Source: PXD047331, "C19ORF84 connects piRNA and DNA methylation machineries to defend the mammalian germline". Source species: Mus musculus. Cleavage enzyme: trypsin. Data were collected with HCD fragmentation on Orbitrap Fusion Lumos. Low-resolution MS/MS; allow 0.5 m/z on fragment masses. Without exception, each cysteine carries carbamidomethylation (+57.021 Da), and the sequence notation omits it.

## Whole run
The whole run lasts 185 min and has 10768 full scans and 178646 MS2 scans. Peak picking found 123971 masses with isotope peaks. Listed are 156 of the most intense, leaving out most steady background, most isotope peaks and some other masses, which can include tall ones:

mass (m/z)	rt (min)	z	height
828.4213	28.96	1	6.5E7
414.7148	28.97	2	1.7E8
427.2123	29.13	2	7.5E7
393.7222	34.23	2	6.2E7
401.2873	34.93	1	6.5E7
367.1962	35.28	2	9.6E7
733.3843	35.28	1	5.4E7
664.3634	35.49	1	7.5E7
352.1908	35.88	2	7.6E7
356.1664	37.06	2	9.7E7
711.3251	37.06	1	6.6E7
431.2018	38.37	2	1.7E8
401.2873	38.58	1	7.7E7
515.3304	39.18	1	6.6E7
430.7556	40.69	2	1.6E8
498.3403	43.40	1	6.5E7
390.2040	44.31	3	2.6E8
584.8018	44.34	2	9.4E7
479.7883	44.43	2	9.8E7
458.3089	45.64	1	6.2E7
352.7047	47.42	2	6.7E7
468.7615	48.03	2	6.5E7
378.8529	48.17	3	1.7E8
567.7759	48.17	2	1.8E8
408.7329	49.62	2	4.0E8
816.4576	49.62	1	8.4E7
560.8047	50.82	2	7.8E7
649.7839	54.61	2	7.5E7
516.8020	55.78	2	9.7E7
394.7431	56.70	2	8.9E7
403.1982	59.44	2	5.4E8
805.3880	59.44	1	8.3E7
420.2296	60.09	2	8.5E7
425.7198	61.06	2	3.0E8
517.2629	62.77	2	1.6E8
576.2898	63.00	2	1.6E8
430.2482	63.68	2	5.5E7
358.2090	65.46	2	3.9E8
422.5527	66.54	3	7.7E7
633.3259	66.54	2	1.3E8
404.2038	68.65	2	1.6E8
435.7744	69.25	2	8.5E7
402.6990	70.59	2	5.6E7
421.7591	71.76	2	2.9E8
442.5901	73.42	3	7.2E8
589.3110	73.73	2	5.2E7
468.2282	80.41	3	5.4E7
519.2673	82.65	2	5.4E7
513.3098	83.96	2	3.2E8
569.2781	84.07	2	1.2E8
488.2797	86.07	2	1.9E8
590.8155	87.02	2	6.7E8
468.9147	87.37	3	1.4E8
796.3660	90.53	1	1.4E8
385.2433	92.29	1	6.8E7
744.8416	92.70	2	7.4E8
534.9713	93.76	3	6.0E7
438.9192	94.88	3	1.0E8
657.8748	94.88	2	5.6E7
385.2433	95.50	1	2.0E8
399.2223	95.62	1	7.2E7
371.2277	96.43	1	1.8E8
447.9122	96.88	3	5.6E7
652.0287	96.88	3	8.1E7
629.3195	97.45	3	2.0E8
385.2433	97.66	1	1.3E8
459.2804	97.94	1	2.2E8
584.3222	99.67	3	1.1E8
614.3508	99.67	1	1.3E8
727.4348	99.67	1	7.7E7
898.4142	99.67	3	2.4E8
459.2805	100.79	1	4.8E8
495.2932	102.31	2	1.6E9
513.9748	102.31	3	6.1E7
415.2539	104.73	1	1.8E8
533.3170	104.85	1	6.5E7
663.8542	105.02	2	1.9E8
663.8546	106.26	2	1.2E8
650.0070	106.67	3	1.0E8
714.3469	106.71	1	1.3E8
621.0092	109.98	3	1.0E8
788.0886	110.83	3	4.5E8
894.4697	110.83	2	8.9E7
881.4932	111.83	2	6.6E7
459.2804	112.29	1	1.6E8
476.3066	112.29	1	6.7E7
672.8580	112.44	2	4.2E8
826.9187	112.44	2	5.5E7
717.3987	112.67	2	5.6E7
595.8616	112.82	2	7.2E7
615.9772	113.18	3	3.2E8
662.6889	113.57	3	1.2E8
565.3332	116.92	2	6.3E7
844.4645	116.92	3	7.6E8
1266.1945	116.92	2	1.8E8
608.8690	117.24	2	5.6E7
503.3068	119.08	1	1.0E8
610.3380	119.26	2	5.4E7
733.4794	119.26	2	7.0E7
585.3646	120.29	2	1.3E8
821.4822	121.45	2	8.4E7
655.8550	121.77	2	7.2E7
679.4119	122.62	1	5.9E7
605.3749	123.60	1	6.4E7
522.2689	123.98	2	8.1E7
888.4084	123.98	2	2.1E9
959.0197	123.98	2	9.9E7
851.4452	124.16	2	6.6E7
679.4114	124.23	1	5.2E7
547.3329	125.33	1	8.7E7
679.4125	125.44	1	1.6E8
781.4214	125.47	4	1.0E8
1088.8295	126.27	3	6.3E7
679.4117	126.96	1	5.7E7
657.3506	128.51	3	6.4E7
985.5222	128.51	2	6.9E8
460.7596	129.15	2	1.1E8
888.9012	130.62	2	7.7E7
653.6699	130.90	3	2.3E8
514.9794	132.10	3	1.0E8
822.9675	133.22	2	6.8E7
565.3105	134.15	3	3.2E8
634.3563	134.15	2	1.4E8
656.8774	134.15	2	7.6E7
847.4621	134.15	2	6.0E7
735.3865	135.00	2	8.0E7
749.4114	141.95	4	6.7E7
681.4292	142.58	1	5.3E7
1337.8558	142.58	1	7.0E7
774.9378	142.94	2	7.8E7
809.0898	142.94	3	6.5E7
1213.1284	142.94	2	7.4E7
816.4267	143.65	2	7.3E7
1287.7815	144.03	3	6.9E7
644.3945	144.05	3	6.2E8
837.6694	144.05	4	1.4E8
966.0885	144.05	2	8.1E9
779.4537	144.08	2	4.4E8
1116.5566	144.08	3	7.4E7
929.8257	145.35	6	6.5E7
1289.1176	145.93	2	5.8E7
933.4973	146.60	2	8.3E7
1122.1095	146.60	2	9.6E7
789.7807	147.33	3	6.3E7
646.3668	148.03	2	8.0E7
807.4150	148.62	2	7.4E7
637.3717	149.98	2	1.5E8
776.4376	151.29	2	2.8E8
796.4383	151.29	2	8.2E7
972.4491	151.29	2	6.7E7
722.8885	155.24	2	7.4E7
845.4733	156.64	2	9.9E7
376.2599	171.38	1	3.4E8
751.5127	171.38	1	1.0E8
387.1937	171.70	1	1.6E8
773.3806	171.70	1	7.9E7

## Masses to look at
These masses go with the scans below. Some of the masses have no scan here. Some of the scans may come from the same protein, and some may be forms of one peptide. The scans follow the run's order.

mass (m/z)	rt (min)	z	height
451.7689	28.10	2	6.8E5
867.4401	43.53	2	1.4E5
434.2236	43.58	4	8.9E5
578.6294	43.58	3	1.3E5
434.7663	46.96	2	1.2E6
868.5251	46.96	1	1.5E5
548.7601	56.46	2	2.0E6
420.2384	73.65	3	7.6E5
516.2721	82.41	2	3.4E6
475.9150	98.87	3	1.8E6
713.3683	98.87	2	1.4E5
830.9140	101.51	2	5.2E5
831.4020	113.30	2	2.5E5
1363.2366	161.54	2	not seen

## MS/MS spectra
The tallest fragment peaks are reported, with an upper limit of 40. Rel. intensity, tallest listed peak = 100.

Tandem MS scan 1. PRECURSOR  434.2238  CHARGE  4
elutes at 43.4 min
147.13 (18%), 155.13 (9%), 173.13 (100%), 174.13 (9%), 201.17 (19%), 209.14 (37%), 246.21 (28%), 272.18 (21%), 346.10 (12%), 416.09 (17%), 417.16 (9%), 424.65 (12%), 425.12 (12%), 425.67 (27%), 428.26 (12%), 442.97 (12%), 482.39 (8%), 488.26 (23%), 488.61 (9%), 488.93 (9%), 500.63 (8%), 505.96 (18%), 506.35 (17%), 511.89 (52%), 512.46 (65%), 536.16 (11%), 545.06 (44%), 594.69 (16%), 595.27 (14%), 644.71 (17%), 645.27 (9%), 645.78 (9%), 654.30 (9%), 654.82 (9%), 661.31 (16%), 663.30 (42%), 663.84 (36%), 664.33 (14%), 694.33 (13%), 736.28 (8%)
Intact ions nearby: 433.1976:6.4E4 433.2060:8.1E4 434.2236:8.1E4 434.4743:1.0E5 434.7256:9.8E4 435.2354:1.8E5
Peptide call: TVAHHGGLYHTNAEVK
P(correct): 0.99
Runners-up: -
Source protein: SH2 domain-containing protein 3C (Sh2d3c, Q9QZS8)
Ions assigned: 147.13 = y1, 173.13 = a2, 201.17 = b2, 246.21 = y2, 272.18 = b3, 428.26 = y4-H2O, 488.61 = y13+++, 511.89 = y14+++, 545.06 = y15+++, 661.31 = y6, 663.30 = y12++

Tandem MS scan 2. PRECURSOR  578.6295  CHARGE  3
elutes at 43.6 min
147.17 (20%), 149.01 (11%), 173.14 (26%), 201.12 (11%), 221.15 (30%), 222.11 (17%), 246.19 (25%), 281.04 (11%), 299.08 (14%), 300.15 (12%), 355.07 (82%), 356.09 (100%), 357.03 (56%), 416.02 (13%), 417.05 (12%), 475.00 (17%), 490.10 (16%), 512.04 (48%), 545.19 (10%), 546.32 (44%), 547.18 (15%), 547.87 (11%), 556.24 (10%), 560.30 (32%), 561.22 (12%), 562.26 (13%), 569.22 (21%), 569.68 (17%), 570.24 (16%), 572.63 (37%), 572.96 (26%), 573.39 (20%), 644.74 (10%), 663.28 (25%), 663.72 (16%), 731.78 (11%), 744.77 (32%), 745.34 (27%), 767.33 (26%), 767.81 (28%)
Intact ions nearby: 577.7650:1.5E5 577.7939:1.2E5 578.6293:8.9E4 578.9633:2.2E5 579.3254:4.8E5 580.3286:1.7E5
The same neutral mass as scan 1, in a different charge state and at about the same time. The peaks in common include that scan's b2, y1, y2, y12++, y14+++ and y15+++.
Peptide call: TVAHHGGLYHTNAEVK
P(correct): 0.99
Runners-up: -
Source protein: SH2 domain-containing protein 3C (Sh2d3c, Q9QZS8)
Ions assigned: 147.17 = y1, 173.14 = a2, 201.12 = b2, 246.19 = y2, 512.04 = y14+++, 545.19 = y15+++, 546.32 = b5, 547.18 = b5 iso1, 560.30 = y5, 561.22 = y5 iso1, 572.63 = p-H2O+++, 644.74 = b12++, 663.28 = y12++, 731.78 = y13++, 744.77 = b14++, 767.81 = y14++

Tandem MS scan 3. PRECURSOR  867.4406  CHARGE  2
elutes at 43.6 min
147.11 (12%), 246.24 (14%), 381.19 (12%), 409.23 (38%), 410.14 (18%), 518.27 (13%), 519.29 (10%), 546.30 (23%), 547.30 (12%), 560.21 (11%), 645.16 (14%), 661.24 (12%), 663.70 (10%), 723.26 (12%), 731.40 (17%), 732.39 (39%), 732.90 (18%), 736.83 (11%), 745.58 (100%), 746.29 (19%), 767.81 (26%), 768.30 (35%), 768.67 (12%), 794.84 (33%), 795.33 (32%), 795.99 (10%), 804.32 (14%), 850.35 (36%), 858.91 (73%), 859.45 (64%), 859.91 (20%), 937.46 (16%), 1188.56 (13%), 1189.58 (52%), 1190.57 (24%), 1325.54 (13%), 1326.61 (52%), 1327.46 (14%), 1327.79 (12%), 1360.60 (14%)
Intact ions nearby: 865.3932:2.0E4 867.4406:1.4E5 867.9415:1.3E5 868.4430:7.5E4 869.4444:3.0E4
Same neutral mass as scan 2, in a different charge state and at about the same time. Recurring here: that scan's b5, b12++, y1, y2, y5, y12++ and y14++.
Peptide call: TVAHHGGLYHTNAEVK
P(correct): 0.99
Runners-up: -
Source protein: SH2 domain-containing protein 3C (Sh2d3c, Q9QZS8)
Ions assigned: 147.11 = y1, 246.24 = y2, 381.19 = a4, 409.23 = b4, 518.27 = a5, 546.30 = b5, 560.21 = y5, 645.16 = b12++, 661.24 = y6, 663.70 = y12++, 767.81 = y14++, 794.84 = b15++, 858.91 = p-H2O++, 1188.56 = y11, 1325.54 = y12

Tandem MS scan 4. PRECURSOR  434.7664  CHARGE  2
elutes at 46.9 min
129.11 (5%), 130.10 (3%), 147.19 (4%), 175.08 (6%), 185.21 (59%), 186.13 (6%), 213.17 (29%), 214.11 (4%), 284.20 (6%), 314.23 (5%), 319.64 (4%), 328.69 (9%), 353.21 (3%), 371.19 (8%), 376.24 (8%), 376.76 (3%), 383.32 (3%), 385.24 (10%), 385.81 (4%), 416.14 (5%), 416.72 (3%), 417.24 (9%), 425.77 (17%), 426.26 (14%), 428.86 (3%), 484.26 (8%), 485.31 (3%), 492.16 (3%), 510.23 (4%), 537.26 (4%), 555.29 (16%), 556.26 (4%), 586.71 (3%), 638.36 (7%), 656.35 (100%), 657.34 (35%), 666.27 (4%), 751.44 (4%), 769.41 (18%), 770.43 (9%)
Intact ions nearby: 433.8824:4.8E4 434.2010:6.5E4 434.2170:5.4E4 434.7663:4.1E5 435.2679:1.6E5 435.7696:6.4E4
Peptide call: VLTALSHK
P(correct): 0.99
Runners-up: -
Source protein: SH2 domain-containing protein 3C (Sh2d3c, Q9QZS8)
Ions assigned: 129.11 = y1-H2O, 147.19 = y1, 185.21 = a2, 213.17 = b2, 284.20 = y2, 314.23 = b3, 328.69 = y6++, 353.21 = y3-H2O, 371.19 = y3, 385.24 = b4, 425.77 = p-H2O++, 484.26 = y4, 485.31 = y4 iso1, 537.26 = y5-H2O, 555.29 = y5, 556.26 = y5 iso1, 638.36 = y6-H2O, 656.35 = y6, 657.34 = y6 iso1, 751.44 = y7-H2O, 769.41 = y7, 770.43 = y7 iso1

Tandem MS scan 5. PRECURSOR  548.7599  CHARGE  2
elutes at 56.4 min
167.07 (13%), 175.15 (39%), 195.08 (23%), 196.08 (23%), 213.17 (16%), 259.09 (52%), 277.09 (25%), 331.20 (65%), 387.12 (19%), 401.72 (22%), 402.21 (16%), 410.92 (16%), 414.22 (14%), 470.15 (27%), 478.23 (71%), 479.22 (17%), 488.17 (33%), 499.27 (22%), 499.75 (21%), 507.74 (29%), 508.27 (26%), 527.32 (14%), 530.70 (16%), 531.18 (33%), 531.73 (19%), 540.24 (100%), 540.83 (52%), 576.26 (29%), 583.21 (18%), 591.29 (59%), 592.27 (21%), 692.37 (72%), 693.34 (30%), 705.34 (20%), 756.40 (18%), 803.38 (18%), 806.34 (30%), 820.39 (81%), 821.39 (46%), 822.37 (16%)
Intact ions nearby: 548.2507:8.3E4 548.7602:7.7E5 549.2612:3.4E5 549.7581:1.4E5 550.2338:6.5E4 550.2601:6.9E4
Peptide call: EM[+15.9949]QTLM[+15.9949]GVR
P(correct): 0.99
Runners-up: -
Source protein: SH2 domain-containing protein 3C (Sh2d3c, Q9QZS8)
Ions assigned: 175.15 = y1, 259.09 = b2-H2O, 277.09 = b2, 331.20 = y3, 387.12 = b3-H2O, 410.92 = y7++, 478.23 = y4, 479.22 = y4 iso1, 488.17 = b4-H2O, 591.29 = y5, 592.27 = y5 iso1, 692.37 = y6, 693.34 = y6 iso1, 803.38 = y7-NH3, 806.34 = b7-NH3, 820.39 = y7, 821.39 = y7 iso1

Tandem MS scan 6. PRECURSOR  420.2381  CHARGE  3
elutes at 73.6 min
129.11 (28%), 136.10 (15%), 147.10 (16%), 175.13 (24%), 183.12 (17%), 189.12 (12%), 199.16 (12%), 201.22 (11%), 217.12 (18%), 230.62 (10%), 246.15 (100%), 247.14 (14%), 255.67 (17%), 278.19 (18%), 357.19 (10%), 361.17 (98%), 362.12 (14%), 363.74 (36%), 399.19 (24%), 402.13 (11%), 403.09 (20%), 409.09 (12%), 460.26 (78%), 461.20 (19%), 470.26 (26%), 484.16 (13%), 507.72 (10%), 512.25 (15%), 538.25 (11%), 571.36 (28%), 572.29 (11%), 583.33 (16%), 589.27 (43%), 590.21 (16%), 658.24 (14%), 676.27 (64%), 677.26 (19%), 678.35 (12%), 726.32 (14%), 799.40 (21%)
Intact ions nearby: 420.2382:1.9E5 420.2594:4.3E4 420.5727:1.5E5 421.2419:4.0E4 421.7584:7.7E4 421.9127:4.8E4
Peptide call: VKELLSEVDAR
P(correct): 0.99
Runners-up: -
Source protein: SH2 domain-containing protein 3C (Sh2d3c, Q9QZS8)
Ions assigned: 175.13 = y1, 230.62 = y4++, 246.15 = y2, 357.19 = b3, 361.17 = y3, 362.12 = y3 iso1, 460.26 = y4, 461.20 = y4 iso1, 470.26 = b4, 583.33 = b5, 589.27 = y5, 590.21 = y5 iso1, 676.27 = y6, 677.26 = y6 iso1, 799.40 = b7

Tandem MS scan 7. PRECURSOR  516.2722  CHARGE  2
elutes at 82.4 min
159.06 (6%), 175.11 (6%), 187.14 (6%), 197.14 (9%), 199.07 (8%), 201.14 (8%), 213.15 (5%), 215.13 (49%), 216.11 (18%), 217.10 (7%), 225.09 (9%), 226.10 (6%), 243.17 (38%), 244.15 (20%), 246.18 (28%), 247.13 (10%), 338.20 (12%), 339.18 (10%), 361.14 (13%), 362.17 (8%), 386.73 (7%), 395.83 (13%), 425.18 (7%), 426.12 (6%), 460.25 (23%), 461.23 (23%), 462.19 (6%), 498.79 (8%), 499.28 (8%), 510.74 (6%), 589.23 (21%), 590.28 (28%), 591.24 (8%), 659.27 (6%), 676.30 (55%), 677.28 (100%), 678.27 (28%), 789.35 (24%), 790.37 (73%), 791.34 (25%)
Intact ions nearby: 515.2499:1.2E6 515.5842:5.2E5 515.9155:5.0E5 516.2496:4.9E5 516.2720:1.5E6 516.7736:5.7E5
Compared with scan 6, the neutral mass is about 227.16 Da lighter. Recurring here: that scan's y1, y2, y3, y4, y5 and y6. Moved by the same mass: scan 6's b4 to 243.17 (b2 here).
Peptide call: ELLSEVDAR
P(correct): 0.99
Runners-up: -
Source protein: SH2 domain-containing protein 3C (Sh2d3c, Q9QZS8)
Ions assigned: 175.11 = y1, 215.13 = a2, 225.09 = b2-H2O, 243.17 = b2, 246.18 = y2, 338.20 = b3-H2O, 361.14 = y3, 425.18 = b4-H2O, 460.25 = y4, 589.23 = y5, 659.27 = y6-NH3, 676.30 = y6, 789.35 = y7

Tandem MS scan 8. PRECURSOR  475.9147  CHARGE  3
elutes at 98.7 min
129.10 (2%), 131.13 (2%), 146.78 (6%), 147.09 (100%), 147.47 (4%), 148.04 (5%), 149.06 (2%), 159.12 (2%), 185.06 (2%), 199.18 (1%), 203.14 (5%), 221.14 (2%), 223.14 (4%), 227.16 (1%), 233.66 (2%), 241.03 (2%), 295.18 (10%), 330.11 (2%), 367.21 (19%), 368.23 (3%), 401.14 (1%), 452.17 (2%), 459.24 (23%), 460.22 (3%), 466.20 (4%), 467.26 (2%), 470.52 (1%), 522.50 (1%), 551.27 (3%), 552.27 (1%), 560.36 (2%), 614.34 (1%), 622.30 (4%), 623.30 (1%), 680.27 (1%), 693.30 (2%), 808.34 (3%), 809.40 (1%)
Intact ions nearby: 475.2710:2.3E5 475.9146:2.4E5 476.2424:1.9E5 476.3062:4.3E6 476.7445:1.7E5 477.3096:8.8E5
Peptide call: WGM[+15.9949]ELLTLPHGR
P(correct): 0.90
Runners-up: -
Source protein: SH2 domain-containing protein 3C (Sh2d3c, Q9QZS8)
Ions assigned: 466.20 = y4

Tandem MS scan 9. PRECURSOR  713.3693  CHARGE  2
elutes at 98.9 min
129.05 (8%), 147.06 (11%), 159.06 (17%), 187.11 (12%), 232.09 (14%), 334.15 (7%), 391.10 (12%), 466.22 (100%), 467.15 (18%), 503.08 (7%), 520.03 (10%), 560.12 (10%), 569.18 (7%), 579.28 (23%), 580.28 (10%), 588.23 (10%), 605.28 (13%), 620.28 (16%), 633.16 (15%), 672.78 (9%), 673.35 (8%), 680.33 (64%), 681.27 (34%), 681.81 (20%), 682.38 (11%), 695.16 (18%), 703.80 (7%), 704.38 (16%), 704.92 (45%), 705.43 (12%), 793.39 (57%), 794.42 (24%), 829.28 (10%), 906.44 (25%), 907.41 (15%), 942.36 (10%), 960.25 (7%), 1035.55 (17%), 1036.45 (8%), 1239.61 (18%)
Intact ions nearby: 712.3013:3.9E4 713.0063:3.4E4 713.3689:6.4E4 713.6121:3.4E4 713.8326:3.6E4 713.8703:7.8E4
Peptide call: WGM[+15.9949]ELLTLPHGR
P(correct): 0.99
Runners-up: -
Source protein: SH2 domain-containing protein 3C (Sh2d3c, Q9QZS8)
Ions assigned: 232.09 = y2, 391.10 = b3, 466.22 = y4, 467.15 = y4 iso1, 503.08 = b4-NH3, 520.03 = b4, 579.28 = y5, 580.28 = y5 iso1, 605.28 = a5, 620.28 = y11++, 633.16 = b5, 680.33 = y6, 681.27 = y6 iso1, 704.38 = p-H2O++, 793.39 = y7, 794.42 = y7 iso1, 829.28 = b7-H2O, 906.44 = y8, 907.41 = y8 iso1, 942.36 = b8-H2O, 960.25 = b8, 1035.55 = y9, 1036.45 = y9 iso1, 1239.61 = y11

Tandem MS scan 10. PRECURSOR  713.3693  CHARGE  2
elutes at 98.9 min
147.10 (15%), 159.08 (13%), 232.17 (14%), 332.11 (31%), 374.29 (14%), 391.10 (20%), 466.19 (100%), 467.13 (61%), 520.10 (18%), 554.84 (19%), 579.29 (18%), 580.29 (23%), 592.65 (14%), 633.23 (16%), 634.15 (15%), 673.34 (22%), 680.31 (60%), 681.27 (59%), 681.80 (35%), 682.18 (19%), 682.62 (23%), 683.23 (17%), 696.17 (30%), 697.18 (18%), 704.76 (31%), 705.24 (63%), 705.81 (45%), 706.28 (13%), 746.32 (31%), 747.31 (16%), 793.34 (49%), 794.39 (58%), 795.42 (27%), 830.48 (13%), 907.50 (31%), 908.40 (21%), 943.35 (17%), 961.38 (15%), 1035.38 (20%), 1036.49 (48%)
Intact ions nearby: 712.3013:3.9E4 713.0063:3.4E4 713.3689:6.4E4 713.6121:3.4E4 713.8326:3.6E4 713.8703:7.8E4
Same precursor as scan 9 and at about the same time. The peaks in common include that scan's b4, b5, y2, y4, y5, y6, y7 and y9.
Peptide call: WGM[+15.9949]ELLTLPHGR
P(correct): 0.99
Runners-up: -
Source protein: SH2 domain-containing protein 3C (Sh2d3c, Q9QZS8)
Ions assigned: 232.17 = y2, 391.10 = b3, 466.19 = y4, 520.10 = b4, 579.29 = y5, 633.23 = b5, 680.31 = y6, 704.76 = p-H2O++, 705.24 = p-NH3++, 746.32 = b6, 747.31 = b6 iso1, 793.34 = y7, 1035.38 = y9

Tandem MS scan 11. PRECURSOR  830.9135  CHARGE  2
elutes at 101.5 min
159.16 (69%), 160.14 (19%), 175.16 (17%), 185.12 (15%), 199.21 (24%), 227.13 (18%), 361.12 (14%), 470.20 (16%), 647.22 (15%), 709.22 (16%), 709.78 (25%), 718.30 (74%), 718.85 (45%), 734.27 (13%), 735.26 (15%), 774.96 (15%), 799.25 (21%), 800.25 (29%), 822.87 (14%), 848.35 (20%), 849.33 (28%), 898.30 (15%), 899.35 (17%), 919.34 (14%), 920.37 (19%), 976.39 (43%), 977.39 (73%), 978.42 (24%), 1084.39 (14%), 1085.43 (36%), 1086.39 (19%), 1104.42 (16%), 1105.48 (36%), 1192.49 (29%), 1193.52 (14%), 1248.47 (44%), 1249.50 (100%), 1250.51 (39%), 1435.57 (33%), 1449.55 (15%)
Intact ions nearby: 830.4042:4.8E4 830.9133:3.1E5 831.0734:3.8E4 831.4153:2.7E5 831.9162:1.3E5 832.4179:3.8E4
Peptide call: LLWGSQGANSSQAWR
P(correct): 0.99
Runners-up: -
Source protein: SH2 domain-containing protein 3C (Sh2d3c, Q9QZS8)
Ions assigned: 159.16 = imm(W), 175.16 = y1, 199.21 = a2, 227.13 = b2, 361.12 = y2, 470.20 = b4, 647.22 = y5, 718.30 = y13++, 734.27 = y6, 822.87 = p-NH3++, 848.35 = y7, 919.34 = y8, 976.39 = y9, 1084.39 = b11-NH3, 1104.42 = y10, 1248.47 = y12

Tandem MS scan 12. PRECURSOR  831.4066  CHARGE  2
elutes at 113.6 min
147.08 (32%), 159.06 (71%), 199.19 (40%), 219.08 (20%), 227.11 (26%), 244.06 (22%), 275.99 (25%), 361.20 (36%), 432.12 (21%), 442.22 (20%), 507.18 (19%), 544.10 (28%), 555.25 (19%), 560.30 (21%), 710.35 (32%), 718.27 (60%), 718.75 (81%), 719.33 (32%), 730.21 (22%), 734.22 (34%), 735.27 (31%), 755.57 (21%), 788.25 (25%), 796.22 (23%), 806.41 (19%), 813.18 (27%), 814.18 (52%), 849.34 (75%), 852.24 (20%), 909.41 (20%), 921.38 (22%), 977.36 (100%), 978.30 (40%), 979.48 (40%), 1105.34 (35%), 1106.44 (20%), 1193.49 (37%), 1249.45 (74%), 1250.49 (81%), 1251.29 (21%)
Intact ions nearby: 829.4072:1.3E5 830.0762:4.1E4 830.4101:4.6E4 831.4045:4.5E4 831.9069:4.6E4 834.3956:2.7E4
Compared with scan 11, the neutral mass is about 0.99 Da heavier. The peaks in common include scan 11's b2, y2, y6 and y13++.
Peptide call: LLWGSQGAN[+0.9840]SSQAWR
P(correct): 0.80
Runners-up: LLWGSQGANSSQ[+0.9840]AWR, probability 0.15
Source protein: SH2 domain-containing protein 3C (Sh2d3c, Q9QZS8)
Ions assigned under the best match: 159.06 = imm(W), 199.19 = a2, 227.11 = b2, 361.20 = y2, 432.12 = y3, 442.22 = a4, 560.30 = y4, 718.75 = y13++, 734.22 = y6, 796.22 = b8-NH3, 849.34 = y7, 977.36 = y9, 978.30 = y9 iso1, 1105.34 = y10, 1106.44 = y10 iso1, 1249.45 = y12

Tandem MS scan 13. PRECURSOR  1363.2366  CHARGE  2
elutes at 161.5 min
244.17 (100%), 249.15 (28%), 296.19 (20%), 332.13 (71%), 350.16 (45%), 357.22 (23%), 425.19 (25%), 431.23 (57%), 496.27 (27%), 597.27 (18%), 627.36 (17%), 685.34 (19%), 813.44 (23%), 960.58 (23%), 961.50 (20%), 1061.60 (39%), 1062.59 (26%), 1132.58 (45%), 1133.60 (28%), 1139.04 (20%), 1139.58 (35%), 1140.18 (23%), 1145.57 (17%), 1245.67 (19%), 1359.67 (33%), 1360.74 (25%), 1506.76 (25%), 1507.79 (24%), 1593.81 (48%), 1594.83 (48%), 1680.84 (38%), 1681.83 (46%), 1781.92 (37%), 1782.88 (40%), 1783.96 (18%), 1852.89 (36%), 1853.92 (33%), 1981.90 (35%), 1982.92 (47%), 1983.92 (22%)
Peptide call: TFTVPVVEATSSFNLATFQSQLIPK
P(correct): 0.90
Runners-up: -
Source protein: SH2 domain-containing protein 3C (Sh2d3c, Q9QZS8)
Ions assigned: 244.17 = y2, 249.15 = b2, 332.13 = b3-H2O, 350.16 = b3, 357.22 = y3, 431.23 = b4-H2O, 627.36 = b6-H2O, 685.34 = y6, 813.44 = y7, 960.58 = y8, 1061.60 = y9, 1062.59 = y9 iso1, 1132.58 = y10 or b11, 1139.58 = y21++, 1245.67 = y11, 1359.67 = y12, 1360.74 = y12 iso1, 1506.76 = y13, 1507.79 = y13 iso1, 1593.81 = y14, 1594.83 = y14 iso1, 1680.84 = y15, 1681.83 = y15 iso1, 1781.92 = y16, 1782.88 = y16 iso1, 1852.89 = y17, 1853.92 = y17 iso1, 1981.90 = y18, 1982.92 = y18 iso1

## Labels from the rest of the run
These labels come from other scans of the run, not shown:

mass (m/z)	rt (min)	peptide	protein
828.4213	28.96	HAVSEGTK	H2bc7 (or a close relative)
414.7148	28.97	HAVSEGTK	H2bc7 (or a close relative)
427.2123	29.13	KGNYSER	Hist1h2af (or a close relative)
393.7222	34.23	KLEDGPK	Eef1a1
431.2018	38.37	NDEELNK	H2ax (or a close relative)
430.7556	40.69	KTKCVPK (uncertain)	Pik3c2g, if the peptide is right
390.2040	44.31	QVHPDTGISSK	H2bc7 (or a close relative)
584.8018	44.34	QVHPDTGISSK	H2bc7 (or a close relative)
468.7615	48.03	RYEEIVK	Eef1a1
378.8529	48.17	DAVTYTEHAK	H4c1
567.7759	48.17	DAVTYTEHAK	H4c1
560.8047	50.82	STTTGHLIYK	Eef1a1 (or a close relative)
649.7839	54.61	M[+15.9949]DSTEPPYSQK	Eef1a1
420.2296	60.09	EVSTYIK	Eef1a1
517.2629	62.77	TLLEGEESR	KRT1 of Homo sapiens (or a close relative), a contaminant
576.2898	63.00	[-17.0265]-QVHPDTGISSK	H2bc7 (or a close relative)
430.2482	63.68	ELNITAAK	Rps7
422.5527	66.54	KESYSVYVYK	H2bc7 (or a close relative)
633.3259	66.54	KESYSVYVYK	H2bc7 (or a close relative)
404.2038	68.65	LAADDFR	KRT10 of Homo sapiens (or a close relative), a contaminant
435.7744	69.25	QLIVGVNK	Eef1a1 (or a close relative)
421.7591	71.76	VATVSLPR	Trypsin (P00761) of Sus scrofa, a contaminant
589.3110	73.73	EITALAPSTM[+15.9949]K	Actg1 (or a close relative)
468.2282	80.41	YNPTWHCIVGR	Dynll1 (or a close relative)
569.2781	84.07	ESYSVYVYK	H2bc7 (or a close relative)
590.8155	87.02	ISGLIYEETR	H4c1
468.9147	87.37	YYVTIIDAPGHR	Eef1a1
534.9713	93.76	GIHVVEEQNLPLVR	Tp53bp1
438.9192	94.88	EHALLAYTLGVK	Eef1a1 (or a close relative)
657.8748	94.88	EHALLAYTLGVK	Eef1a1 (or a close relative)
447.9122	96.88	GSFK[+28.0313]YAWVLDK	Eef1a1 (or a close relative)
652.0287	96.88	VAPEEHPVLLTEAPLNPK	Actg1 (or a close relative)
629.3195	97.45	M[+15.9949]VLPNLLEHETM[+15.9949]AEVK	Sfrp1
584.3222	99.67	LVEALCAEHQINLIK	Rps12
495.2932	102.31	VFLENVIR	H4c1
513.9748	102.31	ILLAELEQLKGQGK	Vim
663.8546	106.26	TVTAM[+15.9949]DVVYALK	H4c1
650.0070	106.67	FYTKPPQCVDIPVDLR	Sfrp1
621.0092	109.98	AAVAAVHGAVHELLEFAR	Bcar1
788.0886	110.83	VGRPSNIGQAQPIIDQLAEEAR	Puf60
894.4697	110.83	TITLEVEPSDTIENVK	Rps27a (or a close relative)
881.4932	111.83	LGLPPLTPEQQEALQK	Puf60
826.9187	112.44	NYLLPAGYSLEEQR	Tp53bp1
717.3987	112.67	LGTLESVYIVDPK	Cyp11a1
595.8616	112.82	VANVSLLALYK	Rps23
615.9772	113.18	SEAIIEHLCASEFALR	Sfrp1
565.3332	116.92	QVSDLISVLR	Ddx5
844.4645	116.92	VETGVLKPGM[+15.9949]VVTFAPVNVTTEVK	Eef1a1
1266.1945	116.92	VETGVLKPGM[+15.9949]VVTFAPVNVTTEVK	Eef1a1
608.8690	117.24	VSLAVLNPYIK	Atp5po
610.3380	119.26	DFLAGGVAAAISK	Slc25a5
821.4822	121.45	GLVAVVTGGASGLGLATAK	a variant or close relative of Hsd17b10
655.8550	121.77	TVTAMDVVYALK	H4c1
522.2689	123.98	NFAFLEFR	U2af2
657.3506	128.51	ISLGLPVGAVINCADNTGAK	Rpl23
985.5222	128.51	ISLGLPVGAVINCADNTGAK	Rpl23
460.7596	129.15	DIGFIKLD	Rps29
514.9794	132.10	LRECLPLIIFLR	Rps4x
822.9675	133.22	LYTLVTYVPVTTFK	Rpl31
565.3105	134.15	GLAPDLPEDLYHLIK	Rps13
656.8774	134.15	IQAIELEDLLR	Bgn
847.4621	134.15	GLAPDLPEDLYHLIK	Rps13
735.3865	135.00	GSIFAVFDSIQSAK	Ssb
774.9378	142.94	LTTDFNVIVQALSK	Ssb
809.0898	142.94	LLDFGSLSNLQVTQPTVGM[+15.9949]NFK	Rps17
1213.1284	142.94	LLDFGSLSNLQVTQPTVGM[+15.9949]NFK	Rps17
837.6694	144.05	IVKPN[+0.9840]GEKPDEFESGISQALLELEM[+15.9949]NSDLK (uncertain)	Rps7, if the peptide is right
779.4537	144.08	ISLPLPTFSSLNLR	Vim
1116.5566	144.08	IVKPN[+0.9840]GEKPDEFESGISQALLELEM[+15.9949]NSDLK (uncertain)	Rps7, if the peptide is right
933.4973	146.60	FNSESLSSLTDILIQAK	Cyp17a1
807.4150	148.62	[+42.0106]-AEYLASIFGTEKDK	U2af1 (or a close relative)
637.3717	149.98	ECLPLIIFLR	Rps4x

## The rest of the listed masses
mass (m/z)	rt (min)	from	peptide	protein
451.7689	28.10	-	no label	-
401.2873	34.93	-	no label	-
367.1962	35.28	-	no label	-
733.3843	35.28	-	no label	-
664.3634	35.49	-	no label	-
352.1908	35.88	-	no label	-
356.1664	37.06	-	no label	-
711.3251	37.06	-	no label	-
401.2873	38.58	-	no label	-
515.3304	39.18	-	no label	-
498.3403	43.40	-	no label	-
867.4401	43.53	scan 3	TVAHHGGLYHTNAEVK	Sh2d3c
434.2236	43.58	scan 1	TVAHHGGLYHTNAEVK	Sh2d3c
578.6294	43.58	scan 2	TVAHHGGLYHTNAEVK	Sh2d3c
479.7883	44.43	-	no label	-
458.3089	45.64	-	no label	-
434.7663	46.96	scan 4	VLTALSHK	Sh2d3c
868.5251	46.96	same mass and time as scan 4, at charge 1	VLTALSHK	Sh2d3c
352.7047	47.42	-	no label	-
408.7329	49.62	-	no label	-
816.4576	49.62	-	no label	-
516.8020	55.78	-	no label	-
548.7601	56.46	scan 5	EM[+15.9949]QTLM[+15.9949]GVR	Sh2d3c
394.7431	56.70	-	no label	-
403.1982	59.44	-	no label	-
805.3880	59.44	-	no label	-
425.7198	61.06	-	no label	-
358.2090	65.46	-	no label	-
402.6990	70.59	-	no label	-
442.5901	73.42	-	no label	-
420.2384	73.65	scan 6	VKELLSEVDAR	Sh2d3c
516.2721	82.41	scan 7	ELLSEVDAR	Sh2d3c
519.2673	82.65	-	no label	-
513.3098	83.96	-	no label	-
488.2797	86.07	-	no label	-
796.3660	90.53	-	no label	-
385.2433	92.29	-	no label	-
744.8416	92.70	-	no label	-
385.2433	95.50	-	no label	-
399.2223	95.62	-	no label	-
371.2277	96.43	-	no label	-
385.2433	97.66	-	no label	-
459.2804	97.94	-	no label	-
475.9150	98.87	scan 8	WGM[+15.9949]ELLTLPHGR	Sh2d3c
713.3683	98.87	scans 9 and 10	WGM[+15.9949]ELLTLPHGR	Sh2d3c
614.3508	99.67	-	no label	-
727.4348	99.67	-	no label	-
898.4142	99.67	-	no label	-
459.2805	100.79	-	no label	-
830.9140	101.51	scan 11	LLWGSQGANSSQAWR	Sh2d3c
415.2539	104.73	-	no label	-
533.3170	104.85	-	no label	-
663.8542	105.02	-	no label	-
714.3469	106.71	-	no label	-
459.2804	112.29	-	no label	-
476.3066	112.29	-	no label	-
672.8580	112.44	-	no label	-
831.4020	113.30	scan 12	LLWGSQGAN[+0.9840]SSQAWR (site uncertain)	Sh2d3c
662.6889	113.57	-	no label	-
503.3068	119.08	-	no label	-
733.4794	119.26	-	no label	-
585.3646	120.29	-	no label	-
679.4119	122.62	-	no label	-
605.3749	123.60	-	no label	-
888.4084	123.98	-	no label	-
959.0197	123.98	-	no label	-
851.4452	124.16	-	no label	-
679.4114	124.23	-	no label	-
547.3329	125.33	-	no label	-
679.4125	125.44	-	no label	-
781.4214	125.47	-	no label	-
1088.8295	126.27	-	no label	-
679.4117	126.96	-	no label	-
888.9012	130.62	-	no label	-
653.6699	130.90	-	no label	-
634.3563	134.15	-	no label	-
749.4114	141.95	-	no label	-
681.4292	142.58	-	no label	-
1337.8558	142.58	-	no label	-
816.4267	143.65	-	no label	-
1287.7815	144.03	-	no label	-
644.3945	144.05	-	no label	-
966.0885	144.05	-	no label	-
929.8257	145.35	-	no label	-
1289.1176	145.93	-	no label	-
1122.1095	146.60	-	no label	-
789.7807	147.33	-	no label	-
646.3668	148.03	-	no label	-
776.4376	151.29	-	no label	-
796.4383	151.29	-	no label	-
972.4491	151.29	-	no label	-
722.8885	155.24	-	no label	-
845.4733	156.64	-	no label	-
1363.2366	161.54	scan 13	TFTVPVVEATSSFNLATFQSQLIPK	Sh2d3c
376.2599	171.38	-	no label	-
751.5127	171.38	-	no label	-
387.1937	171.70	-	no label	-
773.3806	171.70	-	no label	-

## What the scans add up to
- Scans 1, 2, 3, 4, 5, 6, 7, 8, 9, 10, 11, 12 and 13: 8 peptides of SH2 domain-containing protein 3C (Sh2d3c, Q9QZS8). These scans cover residues 535-559, 572-582, 604-624, 779-794, 816-830 and 837-844 of its 854 residues.